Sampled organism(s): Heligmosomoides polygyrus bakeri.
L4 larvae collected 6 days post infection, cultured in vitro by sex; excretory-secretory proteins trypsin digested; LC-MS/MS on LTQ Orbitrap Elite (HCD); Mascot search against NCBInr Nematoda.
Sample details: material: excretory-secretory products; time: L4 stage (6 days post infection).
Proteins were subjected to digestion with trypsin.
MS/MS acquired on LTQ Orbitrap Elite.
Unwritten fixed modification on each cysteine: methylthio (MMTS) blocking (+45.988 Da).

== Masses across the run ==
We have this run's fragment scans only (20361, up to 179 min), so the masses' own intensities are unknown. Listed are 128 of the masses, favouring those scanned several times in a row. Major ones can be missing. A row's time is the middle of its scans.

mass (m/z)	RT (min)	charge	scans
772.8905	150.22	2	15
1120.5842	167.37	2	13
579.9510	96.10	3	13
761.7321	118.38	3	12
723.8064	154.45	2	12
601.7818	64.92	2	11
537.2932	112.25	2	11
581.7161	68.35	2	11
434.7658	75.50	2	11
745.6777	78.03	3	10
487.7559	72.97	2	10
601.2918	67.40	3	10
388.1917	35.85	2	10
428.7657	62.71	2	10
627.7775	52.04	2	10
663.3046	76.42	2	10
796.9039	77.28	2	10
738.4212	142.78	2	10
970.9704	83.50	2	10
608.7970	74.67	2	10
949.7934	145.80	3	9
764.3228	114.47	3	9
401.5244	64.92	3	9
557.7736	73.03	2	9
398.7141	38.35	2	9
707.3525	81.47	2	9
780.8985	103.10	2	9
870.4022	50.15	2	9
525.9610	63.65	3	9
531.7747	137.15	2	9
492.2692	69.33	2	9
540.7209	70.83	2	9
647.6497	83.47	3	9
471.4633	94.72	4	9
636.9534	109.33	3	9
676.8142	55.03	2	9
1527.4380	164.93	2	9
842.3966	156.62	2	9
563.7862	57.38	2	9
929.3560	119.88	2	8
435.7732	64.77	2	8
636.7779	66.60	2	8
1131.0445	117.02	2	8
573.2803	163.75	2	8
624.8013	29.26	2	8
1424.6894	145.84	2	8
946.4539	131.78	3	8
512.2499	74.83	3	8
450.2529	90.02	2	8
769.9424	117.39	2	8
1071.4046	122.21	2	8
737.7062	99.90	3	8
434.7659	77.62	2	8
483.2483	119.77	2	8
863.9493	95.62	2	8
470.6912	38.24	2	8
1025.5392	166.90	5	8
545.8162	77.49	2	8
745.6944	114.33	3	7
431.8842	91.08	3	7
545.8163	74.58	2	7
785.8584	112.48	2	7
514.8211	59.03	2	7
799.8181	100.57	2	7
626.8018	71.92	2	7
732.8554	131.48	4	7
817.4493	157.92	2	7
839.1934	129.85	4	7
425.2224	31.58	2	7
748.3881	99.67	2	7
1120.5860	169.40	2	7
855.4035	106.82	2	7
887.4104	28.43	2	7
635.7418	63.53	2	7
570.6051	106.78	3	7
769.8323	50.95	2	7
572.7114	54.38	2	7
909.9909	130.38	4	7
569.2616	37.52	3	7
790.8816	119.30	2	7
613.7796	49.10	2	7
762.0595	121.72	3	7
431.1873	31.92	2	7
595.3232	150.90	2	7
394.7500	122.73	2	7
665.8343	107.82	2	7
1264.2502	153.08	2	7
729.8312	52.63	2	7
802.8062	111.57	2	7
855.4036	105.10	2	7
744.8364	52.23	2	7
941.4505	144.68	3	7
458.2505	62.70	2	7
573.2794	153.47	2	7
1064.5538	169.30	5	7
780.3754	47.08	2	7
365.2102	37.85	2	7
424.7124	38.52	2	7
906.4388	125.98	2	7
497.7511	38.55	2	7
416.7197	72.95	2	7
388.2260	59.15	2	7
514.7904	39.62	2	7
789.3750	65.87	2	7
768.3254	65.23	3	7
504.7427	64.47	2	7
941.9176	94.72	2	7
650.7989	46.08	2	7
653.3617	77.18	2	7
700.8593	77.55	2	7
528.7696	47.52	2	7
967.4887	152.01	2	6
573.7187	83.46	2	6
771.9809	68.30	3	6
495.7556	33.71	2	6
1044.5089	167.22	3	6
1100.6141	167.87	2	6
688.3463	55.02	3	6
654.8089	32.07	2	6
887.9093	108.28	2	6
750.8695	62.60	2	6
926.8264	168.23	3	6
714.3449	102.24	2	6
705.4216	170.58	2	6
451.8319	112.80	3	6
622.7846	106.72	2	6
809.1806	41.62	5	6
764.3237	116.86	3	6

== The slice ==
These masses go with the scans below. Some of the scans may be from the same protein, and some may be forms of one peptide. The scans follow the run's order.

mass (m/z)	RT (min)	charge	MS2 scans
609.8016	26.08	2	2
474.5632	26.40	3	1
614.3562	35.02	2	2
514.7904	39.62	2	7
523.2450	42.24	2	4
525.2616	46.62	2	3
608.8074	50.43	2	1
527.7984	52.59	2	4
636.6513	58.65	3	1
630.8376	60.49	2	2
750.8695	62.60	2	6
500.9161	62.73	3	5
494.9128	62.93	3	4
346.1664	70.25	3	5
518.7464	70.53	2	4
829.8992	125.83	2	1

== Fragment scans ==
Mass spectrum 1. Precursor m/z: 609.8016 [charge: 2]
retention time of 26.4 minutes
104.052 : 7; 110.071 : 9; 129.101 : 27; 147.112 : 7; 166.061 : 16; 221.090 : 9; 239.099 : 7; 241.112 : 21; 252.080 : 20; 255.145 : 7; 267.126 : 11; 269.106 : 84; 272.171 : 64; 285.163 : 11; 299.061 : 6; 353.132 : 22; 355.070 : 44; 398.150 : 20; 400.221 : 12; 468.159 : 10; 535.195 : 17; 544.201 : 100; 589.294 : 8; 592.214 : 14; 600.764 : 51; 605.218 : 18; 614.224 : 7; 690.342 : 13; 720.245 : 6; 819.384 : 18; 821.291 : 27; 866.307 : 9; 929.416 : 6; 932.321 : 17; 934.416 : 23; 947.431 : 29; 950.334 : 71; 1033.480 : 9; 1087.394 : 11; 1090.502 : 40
Hits: {"KGVDETTSEPR": "99%"}
Source protein: DUF4794 domain-containing protein (HPBE_LOCUS426, A0A183F2Q1)
Fragment assignments:
* 272.171 = y2
* 589.294 = y5
* 690.342 = y6
* 819.384 = y7
* 934.416 = y8
* 1033.480 = y9
* 1090.502 = y10
* 400.221 = b4
* 947.431 = b9
* 255.145 = y2-NH3
* 929.416 = b9-H2O

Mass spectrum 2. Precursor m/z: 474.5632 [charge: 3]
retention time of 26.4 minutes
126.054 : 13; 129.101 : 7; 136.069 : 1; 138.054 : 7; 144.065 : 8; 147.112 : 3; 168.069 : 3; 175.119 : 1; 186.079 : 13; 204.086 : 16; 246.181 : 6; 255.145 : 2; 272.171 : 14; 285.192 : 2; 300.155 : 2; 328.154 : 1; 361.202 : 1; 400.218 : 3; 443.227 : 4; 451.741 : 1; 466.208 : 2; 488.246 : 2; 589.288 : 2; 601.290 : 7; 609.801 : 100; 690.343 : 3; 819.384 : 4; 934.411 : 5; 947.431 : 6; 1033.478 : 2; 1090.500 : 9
Hits: {"KGVDETTSEPR and O-linked sugar of composition HexNAc1 (+203.079 Da), position not fixed by the fragments": "90%"}
Source protein: DUF4794 domain-containing protein (HPBE_LOCUS426, A0A183F2Q1)
Fragment assignments:
* 175.119 = y1
* 272.171 = y2
* 488.246 = y4
* 589.288 = y5
* 690.343 = y6
* 819.384 = y7
* 934.411 = y8
* 1033.478 = y9
* 1090.500 = y10
* 285.192 = b3
* 400.218 = b4
* 947.431 = b9
* 255.145 = y2-NH3
* 138.054 = HexNAc fragment oxonium
* 144.065 = HexNAc fragment oxonium
* 186.079 = HexNAc-H2O oxonium
* 204.086 = HexNAc oxonium
* 609.801 = Y0++

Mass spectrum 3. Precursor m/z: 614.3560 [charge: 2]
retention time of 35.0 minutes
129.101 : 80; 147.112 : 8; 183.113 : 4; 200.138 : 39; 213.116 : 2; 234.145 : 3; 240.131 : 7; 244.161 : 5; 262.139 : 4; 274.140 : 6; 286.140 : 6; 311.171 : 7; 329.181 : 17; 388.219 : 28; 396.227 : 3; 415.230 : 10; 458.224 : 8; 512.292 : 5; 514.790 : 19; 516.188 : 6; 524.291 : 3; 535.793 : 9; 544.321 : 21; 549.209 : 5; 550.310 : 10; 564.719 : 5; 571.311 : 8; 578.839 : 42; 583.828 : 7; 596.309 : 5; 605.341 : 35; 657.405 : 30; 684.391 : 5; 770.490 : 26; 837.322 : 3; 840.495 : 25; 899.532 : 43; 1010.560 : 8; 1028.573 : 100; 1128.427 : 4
Hits: {"AKEELLRPGSK": "99%"}
Source protein: Inhibitor_I29 domain-containing protein (HPBE_LOCUS856, A0A183F3W3)
Fragment assignments:
* 147.112 = y1
* 234.145 = y2
* 388.219 = y4
* 544.321 = y5
* 657.405 = y6
* 770.490 = y7
* 899.532 = y8
* 1028.573 = y9
* 514.790 = y9++
* 578.839 = y10++
* 200.138 = b2
* 329.181 = b3
* 458.224 = b4
* 571.311 = b5
* 684.391 = b6
* 840.495 = b7
* 129.101 = y1-H2O
* 274.140 = y3-NH3
* 1010.560 = y9-H2O
* 183.113 = b2-NH3
* 311.171 = b3-H2O

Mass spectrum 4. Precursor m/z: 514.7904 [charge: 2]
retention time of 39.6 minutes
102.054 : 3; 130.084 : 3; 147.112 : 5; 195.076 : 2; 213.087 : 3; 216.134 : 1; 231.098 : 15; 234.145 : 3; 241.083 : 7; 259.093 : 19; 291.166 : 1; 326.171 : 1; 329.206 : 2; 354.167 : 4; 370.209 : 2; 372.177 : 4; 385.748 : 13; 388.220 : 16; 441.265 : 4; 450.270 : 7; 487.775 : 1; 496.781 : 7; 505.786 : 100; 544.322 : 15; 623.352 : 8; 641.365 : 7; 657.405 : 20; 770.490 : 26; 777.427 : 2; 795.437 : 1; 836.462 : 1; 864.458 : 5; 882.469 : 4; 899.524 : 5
Relative to scan 3, this peptide measures about 199.13 Da lighter. The peaks in common include scan 3's y1, y2, y4, y5, y6, y7 and y8. Shifted by that mass: that scan's b4 to 259.093 (b2 here), b5 to 372.177 (b3 here), b7 to 641.365 (b5 here).
Hits: {"EELLRPGSK": "99%"}
Source protein: Inhibitor_I29 domain-containing protein (HPBE_LOCUS856, A0A183F3W3)
Fragment assignments:
* 147.112 = y1
* 234.145 = y2
* 291.166 = y3
* 388.220 = y4
* 544.322 = y5
* 657.405 = y6
* 329.206 = y6++
* 770.490 = y7
* 385.748 = y7++
* 899.524 = y8
* 450.270 = y8++
* 259.093 = b2
* 372.177 = b3
* 641.365 = b5
* 795.437 = b7
* 882.469 = b8
* 216.134 = y2-H2O
* 370.209 = y4-H2O
* 441.265 = y8-H2O++
* 241.083 = b2-H2O
* 354.167 = b3-H2O
* 623.352 = b5-H2O
* 777.427 = b7-H2O
* 864.458 = b8-H2O
* 102.054 = a1
* 231.098 = a2
* 505.786 = parent-H2O++

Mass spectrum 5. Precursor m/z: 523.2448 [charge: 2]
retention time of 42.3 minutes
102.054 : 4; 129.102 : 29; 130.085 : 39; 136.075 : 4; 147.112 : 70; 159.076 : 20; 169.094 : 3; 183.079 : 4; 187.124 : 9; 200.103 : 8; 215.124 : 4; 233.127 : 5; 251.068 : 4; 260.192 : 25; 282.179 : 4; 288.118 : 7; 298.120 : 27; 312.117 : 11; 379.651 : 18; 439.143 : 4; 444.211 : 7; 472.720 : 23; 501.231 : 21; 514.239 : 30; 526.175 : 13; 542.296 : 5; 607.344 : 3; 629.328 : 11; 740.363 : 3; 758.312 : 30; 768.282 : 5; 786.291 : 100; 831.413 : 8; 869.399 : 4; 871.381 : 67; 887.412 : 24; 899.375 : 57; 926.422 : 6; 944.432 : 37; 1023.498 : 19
Hits: {"TGEESPYIK and a sodium ion in place of a proton (+21.982 Da), position not fixed by the fragments": "90%"}
Source protein: Inhibitor_I29 domain-containing protein (HPBE_LOCUS856, A0A183F3W3)
Fragment assignments:
* 147.112 = y1
* 607.344 = y5
* 887.412 = y7
* 444.211 = y7++
* 944.432 = y8
* 472.720 = y8++
* 159.076 = b2
* 288.118 = b3
* 439.143 = b4
* 526.175 = b5
* 786.291 = b7
* 899.375 = b8
* 129.102 = y1-H2O
* 130.085 = y1-NH3
* 740.363 = y6-H2O
* 869.399 = y7-H2O
* 926.422 = y8-H2O
* 768.282 = b7-H2O
* 871.381 = a8
* 514.239 = parent-H2O++
* 102.054 = imm E
* 136.075 = imm Y

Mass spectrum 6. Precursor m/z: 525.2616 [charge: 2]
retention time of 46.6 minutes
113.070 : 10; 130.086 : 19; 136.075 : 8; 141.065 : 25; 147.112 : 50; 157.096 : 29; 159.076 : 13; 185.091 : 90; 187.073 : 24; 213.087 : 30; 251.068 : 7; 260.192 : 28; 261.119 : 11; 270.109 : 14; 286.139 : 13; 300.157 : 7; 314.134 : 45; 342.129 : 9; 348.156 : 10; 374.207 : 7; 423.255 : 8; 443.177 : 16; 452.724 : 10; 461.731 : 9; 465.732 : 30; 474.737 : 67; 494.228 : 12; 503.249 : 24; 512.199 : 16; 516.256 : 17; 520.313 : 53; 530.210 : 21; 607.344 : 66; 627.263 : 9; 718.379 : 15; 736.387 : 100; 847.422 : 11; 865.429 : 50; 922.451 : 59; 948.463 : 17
Against scan 5, the neutral mass is about 4.03 Da heavier. Recurring here: scan 5's y1 and y5. Moved by the same mass: that scan's b4 to 443.177, b5 to 530.210.
Hits: {"(+26.02)-TGEESPYIK": "90%"}
Source protein: Inhibitor_I29 domain-containing protein (HPBE_LOCUS856, A0A183F3W3)
Fragment assignments:
* 147.112 = y1
* 423.255 = y3
* 520.313 = y4
* 607.344 = y5
* 736.387 = y6
* 865.429 = y7
* 922.451 = y8
* 461.731 = y8++
* 185.091 = b2
* 314.134 = b3
* 443.177 = b4
* 530.210 = b5
* 627.263 = b6
* 130.086 = y1-NH3
* 718.379 = y6-H2O
* 847.422 = y7-H2O
* 452.724 = y8-H2O++
* 512.199 = b5-H2O
* 157.096 = a2
* 286.139 = a3
* 516.256 = parent-H2O++
* 159.076 = internal GE-CO
* 187.073 = internal GE
* 348.156 = internal SPY
* 374.207 = internal PYI
* 136.075 = imm Y

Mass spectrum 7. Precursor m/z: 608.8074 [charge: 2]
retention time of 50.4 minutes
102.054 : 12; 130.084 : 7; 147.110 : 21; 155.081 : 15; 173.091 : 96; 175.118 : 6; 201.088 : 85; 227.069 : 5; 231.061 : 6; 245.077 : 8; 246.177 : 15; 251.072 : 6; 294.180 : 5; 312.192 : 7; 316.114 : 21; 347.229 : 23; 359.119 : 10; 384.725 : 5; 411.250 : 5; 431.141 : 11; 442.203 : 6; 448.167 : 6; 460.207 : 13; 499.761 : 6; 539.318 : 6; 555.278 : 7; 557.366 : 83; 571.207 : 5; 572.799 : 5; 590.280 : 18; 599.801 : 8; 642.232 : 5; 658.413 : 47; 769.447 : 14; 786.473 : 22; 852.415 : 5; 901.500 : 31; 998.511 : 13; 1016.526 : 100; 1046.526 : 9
Hits: {"AEDDQTPLTVK": "99%"}
Source protein: Inhibitor_I29 domain-containing protein (HPBE_LOCUS856, A0A183F3W3)
Fragment assignments:
* 147.110 = y1
* 347.229 = y3
* 557.366 = y5
* 658.413 = y6
* 786.473 = y7
* 901.500 = y8
* 1016.526 = y9
* 201.088 = b2
* 316.114 = b3
* 431.141 = b4
* 130.084 = y1-NH3
* 769.447 = y7-NH3
* 998.511 = y9-H2O
* 499.761 = y9-H2O++
* 642.232 = b6-H2O
* 173.091 = a2
* 599.801 = parent-H2O++
* 231.061 = internal DD
* 245.077 = internal ED
* 294.180 = internal TPL-H2O
* 312.192 = internal TPL
* 359.119 = internal DDQ
* 102.054 = imm E

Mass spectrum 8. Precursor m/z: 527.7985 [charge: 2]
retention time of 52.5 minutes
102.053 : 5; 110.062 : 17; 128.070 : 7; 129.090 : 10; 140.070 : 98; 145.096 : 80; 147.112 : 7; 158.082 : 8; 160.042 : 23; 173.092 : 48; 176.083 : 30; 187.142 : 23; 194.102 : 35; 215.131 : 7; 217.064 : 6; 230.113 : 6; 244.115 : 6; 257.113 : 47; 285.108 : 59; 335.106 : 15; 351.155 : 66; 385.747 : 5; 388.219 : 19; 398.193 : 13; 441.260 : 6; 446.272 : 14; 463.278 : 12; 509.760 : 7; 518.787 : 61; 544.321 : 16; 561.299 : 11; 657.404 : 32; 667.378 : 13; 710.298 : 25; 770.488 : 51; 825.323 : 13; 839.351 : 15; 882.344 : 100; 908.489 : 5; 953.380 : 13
Hits: {"(+26.02)-EELLRPGSK": "40%"}
Source protein: Inhibitor_I29 domain-containing protein (HPBE_LOCUS856, A0A183F3W3), if the peptide is right
Fragment assignments:
* 147.112 = y1
* 388.219 = y4
* 544.321 = y5
* 657.404 = y6
* 770.488 = y7
* 385.747 = y7++
* 285.108 = b2
* 398.193 = b3
* 667.378 = b5
* 908.489 = b8
* 441.260 = y8-H2O++
* 128.070 = a1
* 257.113 = a2

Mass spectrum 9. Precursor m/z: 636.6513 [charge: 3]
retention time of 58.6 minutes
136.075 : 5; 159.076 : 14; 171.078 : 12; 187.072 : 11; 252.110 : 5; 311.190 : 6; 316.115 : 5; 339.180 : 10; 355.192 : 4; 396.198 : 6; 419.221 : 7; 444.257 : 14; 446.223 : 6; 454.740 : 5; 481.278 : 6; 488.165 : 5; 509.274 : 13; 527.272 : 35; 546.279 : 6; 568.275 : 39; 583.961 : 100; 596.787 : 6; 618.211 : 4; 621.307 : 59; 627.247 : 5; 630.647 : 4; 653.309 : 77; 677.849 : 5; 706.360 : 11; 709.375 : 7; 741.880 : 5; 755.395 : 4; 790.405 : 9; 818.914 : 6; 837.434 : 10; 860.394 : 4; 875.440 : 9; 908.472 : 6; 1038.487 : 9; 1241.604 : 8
Hits: {"GTP(+15.99)GPAGLP(+15.99)GYAGAAGHP(+15.99)GVR": "75%"}
Source protein: Col_cuticle_N domain-containing protein (HPBE_LOCUS15505, A0A183G2I0), if the peptide is right
Fragment assignments:
* 444.257 = y4
* 709.375 = y7
* 355.192 = y7++
* 837.434 = y9
* 419.221 = y9++
* 908.472 = y10
* 454.740 = y10++
* 1241.604 = y13
* 621.307 = y13++
* 677.849 = y14++
* 706.360 = y15++
* 741.880 = y16++
* 790.405 = y17++
* 818.914 = y18++
* 546.279 = y18+++
* 875.440 = y19++
* 583.961 = y19+++
* 159.076 = b2
* 446.223 = y10-NH3++
* 630.647 = parent-H2O+++
* 509.274 = internal P(+15.99)GPAGL
* 136.075 = imm Y

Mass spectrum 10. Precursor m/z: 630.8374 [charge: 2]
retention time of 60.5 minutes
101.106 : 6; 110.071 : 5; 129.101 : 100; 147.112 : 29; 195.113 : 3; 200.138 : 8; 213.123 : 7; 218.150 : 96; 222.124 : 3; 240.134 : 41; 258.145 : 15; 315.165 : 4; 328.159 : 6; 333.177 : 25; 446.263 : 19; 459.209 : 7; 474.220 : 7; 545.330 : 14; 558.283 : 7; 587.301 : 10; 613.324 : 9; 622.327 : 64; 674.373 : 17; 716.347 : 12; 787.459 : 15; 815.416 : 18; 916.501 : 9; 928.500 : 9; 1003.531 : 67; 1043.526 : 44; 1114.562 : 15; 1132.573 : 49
Hits: {"KESEIEVLDAK": "99%"}
Source protein: DUF4794 domain-containing protein (HPBE_LOCUS426, A0A183F2Q1)
Fragment assignments:
* 147.112 = y1
* 218.150 = y2
* 333.177 = y3
* 446.263 = y4
* 545.330 = y5
* 674.373 = y6
* 787.459 = y7
* 916.501 = y8
* 1003.531 = y9
* 1132.573 = y10
* 258.145 = b2
* 474.220 = b4
* 587.301 = b5
* 716.347 = b6
* 815.416 = b7
* 928.500 = b8
* 1043.526 = b9
* 1114.562 = b10
* 129.101 = y1-H2O
* 200.138 = y2-H2O
* 315.165 = y3-H2O
* 240.134 = b2-H2O
* 101.106 = a1
* 622.327 = parent-NH3++
* 459.209 = internal ESEI

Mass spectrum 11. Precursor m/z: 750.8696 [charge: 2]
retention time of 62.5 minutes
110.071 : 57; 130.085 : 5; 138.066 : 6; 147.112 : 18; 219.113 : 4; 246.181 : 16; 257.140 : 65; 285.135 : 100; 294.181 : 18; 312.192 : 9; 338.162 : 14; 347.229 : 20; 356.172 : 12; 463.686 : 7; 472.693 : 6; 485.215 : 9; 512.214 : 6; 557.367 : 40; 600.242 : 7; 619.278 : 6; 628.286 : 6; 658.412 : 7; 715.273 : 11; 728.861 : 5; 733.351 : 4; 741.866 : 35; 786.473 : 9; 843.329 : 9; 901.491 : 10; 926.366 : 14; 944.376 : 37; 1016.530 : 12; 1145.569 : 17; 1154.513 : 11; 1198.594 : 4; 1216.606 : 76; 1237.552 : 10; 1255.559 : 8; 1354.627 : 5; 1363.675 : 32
Relative to scan 7, this peptide measures about 284.12 Da heavier. Shared peaks include scan 7's y1, y3, y5, y6, y7, y8 and y9. Moved by the same mass: scan 7's b2 to 485.215 (b4 here), b3 to 600.242 (b5 here), b4 to 715.273 (b6 here).
Hits: {"HFAEDDQTPLTVK": "99%"}
Source protein: Inhibitor_I29 domain-containing protein (HPBE_LOCUS856, A0A183F3W3)
Fragment assignments:
* 147.112 = y1
* 246.181 = y2
* 347.229 = y3
* 557.367 = y5
* 658.412 = y6
* 786.473 = y7
* 901.491 = y8
* 1016.530 = y9
* 1145.569 = y10
* 1216.606 = y11
* 1363.675 = y12
* 285.135 = b2
* 356.172 = b3
* 485.215 = b4
* 600.242 = b5
* 715.273 = b6
* 843.329 = b7
* 944.376 = b8
* 472.693 = b8++
* 1154.513 = b10
* 1255.559 = b11
* 628.286 = b11++
* 1354.627 = b12
* 130.085 = y1-NH3
* 1198.594 = y11-H2O
* 338.162 = b3-H2O
* 926.366 = b8-H2O
* 463.686 = b8-H2O++
* 512.214 = b9-H2O++
* 1237.552 = b11-H2O
* 619.278 = b11-H2O++
* 257.140 = a2
* 741.866 = parent-H2O++
* 219.113 = internal FA
* 294.181 = internal TPL-H2O
* 312.192 = internal TPL
* 110.071 = imm H

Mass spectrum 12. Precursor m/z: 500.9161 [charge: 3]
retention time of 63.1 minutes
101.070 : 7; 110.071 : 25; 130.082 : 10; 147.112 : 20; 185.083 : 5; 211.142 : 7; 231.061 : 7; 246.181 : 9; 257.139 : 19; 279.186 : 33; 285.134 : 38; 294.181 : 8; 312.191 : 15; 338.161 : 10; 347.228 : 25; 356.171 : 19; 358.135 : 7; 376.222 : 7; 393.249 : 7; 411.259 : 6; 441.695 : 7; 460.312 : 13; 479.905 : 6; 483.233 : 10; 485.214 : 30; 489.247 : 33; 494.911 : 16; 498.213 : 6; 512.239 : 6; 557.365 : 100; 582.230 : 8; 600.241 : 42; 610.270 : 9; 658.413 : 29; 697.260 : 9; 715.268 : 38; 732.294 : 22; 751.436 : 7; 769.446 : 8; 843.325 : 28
The same neutral mass as scan 11, in a different charge state. Shared peaks include that scan's b5, b6, b7, y1, y2, y3, y5 and y6.
Hits: {"HFAEDDQTPLTVK": "99%"}
Source protein: Inhibitor_I29 domain-containing protein (HPBE_LOCUS856, A0A183F3W3)
Fragment assignments:
* 147.112 = y1
* 246.181 = y2
* 347.228 = y3
* 460.312 = y4
* 557.365 = y5
* 279.186 = y5++
* 658.413 = y6
* 285.134 = b2
* 356.171 = b3
* 485.214 = b4
* 600.241 = b5
* 715.268 = b6
* 358.135 = b6++
* 843.325 = b7
* 769.446 = y7-NH3
* 338.161 = b3-H2O
* 582.230 = b5-H2O
* 697.260 = b6-H2O
* 257.139 = a2
* 494.911 = parent-H2O+++
* 211.142 = internal PL
* 231.061 = internal DD
* 294.181 = internal TPL-H2O
* 312.191 = internal TPL
* 411.259 = internal PLTV
* 101.070 = imm Q
* 110.071 = imm H

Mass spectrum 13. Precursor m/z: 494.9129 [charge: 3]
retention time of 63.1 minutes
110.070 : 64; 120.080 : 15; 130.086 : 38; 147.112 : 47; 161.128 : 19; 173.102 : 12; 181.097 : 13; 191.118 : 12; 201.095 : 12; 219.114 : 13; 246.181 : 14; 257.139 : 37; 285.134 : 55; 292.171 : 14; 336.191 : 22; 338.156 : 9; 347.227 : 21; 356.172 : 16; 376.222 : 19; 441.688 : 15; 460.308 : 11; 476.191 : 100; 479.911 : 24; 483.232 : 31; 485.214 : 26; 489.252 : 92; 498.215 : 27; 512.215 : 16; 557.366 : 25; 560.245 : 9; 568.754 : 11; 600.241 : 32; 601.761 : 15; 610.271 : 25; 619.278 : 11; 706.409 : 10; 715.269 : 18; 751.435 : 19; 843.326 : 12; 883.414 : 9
Compared with scan 11, the neutral mass is about 18.01 Da lighter. Recurring here: that scan's b4, b5, b6, b7, y1, y2, y3 and y5. Moved by the same mass, divided by the ion's charge: scan 11's b11++ to 619.278.
Hits: {"HFAEDDQT(-18.01)PLTVK": "90%"}
Source protein: Inhibitor_I29 domain-containing protein (HPBE_LOCUS856, A0A183F3W3)
Fragment assignments:
* 147.112 = y1
* 246.181 = y2
* 347.227 = y3
* 460.308 = y4
* 557.366 = y5
* 285.134 = b2
* 356.172 = b3
* 485.214 = b4
* 600.241 = b5
* 715.269 = b6
* 843.326 = b7
* 512.215 = b9++
* 568.754 = b10++
* 619.278 = b11++
* 130.086 = y1-NH3
* 751.435 = y7-NH3
* 376.222 = y7-NH3++
* 560.245 = b10-NH3++
* 610.271 = b11-H2O++
* 257.139 = a2
* 181.097 = internal T(-18.01)P
* 191.118 = internal FA-CO
* 219.114 = internal FA
* 110.070 = imm H
* 120.080 = imm F

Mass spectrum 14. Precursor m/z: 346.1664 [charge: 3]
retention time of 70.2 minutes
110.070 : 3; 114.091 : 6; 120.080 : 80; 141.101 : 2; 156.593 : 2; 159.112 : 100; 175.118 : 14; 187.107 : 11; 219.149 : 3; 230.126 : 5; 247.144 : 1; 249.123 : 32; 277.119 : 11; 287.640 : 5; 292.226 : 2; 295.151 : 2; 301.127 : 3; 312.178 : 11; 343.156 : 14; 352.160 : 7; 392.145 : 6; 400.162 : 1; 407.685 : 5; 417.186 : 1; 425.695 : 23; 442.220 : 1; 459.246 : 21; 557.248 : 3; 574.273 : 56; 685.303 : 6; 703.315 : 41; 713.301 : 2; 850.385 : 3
Hits: {"SVFEDFHR": "99%"}
Source protein: Inhibitor_I29 domain-containing protein (HPBE_LOCUS856, A0A183F3W3)
Fragment assignments:
* 175.118 = y1
* 312.178 = y2
* 156.593 = y2++
* 459.246 = y3
* 230.126 = y3++
* 574.273 = y4
* 287.640 = y4++
* 703.315 = y5
* 352.160 = y5++
* 850.385 = y6
* 425.695 = y6++
* 187.107 = b2
* 295.151 = y2-NH3
* 442.220 = y3-NH3
* 557.248 = y4-NH3
* 685.303 = y5-H2O
* 343.156 = y5-H2O++
* 417.186 = y6-NH3++
* 159.112 = a2
* 219.149 = internal VF-CO
* 247.144 = internal VF
* 249.123 = internal FE-CO
* 277.119 = internal FE
* 392.145 = internal FED
* 400.162 = internal DFH
* 110.070 = imm H
* 120.080 = imm F

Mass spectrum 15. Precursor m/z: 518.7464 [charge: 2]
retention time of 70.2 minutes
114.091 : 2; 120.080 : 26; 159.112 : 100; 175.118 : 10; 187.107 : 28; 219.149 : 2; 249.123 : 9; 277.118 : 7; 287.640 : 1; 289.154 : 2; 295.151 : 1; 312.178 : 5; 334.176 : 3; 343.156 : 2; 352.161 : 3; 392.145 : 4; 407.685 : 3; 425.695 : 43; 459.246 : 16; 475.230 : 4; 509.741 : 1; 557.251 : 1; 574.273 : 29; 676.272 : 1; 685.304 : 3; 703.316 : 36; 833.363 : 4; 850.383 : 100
Same neutral mass as scan 14, in a different charge state and at about the same time. Recurring here: that scan's y2, y3, y4, y4++, y5, y5++, y6 and y6++.
Hits: {"SVFEDFHR": "99%"}
Source protein: Inhibitor_I29 domain-containing protein (HPBE_LOCUS856, A0A183F3W3)
Fragment assignments:
* 175.118 = y1
* 312.178 = y2
* 459.246 = y3
* 574.273 = y4
* 287.640 = y4++
* 703.316 = y5
* 352.161 = y5++
* 850.383 = y6
* 425.695 = y6++
* 475.230 = y7++
* 187.107 = b2
* 334.176 = b3
* 295.151 = y2-NH3
* 557.251 = y4-NH3
* 685.304 = y5-H2O
* 343.156 = y5-H2O++
* 833.363 = y6-NH3
* 159.112 = a2
* 509.741 = parent-H2O++
* 249.123 = internal FE-CO
* 277.118 = internal FE
* 392.145 = internal FED
* 120.080 = imm F

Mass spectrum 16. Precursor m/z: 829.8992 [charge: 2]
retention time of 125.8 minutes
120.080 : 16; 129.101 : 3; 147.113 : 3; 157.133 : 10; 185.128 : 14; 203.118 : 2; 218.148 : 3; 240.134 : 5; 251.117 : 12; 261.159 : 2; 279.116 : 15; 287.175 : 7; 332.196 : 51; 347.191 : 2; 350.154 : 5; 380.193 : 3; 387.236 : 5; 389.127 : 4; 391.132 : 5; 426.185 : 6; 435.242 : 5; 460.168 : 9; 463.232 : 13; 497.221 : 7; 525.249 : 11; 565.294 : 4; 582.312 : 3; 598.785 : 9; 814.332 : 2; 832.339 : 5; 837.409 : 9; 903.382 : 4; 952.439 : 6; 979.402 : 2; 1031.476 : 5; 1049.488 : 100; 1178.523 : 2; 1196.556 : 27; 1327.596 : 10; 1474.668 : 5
Hits: {"AIFMFPDGSQAFEAK": "99%"}
Source protein: UBX domain-containing protein (A0A183GH19)
Fragment assignments:
* 147.113 = y1
* 218.148 = y2
* 347.191 = y3
* 565.294 = y5
* 837.409 = y8
* 952.439 = y9
* 1049.488 = y10
* 525.249 = y10++
* 1196.556 = y11
* 598.785 = y11++
* 1327.596 = y12
* 1474.668 = y13
* 185.128 = b2
* 332.196 = b3
* 463.232 = b4
* 129.101 = y1-H2O
* 1031.476 = y10-H2O
* 157.133 = a2
* 435.242 = a4
* 261.159 = internal IF
* 279.116 = internal FM
* 426.185 = internal FMF
* 120.080 = imm F

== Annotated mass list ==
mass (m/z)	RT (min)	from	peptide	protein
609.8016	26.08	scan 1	KGVDETTSEPR	DUF4794 domain-containing protein (A0A183F2Q1)
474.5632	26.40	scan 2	KGVDETTSEPR with O-linked sugar of composition HexNAc1 (+203.079 Da) (unlocalised)	DUF4794 domain-containing protein (A0A183F2Q1)
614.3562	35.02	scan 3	AKEELLRPGSK	Inhibitor_I29 domain-containing protein (A0A183F3W3)
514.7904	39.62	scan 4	EELLRPGSK	Inhibitor_I29 domain-containing protein (A0A183F3W3)
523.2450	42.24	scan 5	TGEESPYIK with a sodium ion in place of a proton (+21.982 Da); the site is not settled	Inhibitor_I29 domain-containing protein (A0A183F3W3)
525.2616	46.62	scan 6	(+26.02)-TGEESPYIK	Inhibitor_I29 domain-containing protein (A0A183F3W3)
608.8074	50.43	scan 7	AEDDQTPLTVK	Inhibitor_I29 domain-containing protein (A0A183F3W3)
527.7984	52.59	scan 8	(+26.02)-EELLRPGSK (only a guess)	Inhibitor_I29 domain-containing protein (A0A183F3W3), if the peptide is right
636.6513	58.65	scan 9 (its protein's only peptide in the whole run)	GTP(+15.99)GPAGLP(+15.99)GYAGAAGHP(+15.99)GVR (uncertain)	Col_cuticle_N domain-containing protein (A0A183G2I0), if the peptide is right (rests on one peptide)
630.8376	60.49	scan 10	KESEIEVLDAK	DUF4794 domain-containing protein (A0A183F2Q1)
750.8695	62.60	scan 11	HFAEDDQTPLTVK	Inhibitor_I29 domain-containing protein (A0A183F3W3)
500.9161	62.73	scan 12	HFAEDDQTPLTVK	Inhibitor_I29 domain-containing protein (A0A183F3W3)
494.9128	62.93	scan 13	HFAEDDQT(-18.01)PLTVK	Inhibitor_I29 domain-containing protein (A0A183F3W3)
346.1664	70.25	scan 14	SVFEDFHR	Inhibitor_I29 domain-containing protein (A0A183F3W3)
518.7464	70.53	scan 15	SVFEDFHR	Inhibitor_I29 domain-containing protein (A0A183F3W3)
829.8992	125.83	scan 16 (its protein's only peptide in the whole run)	AIFMFPDGSQAFEAK	UBX domain-containing protein (A0A183GH19) (rests on one peptide)

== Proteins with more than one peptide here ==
- Scans 1, 2 and 10: 2 peptides of DUF4794 domain-containing protein (HPBE_LOCUS426, A0A183F2Q1). These scans cover residues 81-91 and 177-187 of its 355 residues.
- Scans 3, 4, 5, 6, 7, 11, 12, 13, 14 and 15: 6 peptides of Inhibitor_I29 domain-containing protein (HPBE_LOCUS856, A0A183F3W3). These scans cover residues 30-37, 52-71 and 77-89 of its 143 residues. Scan 8 may belong here too.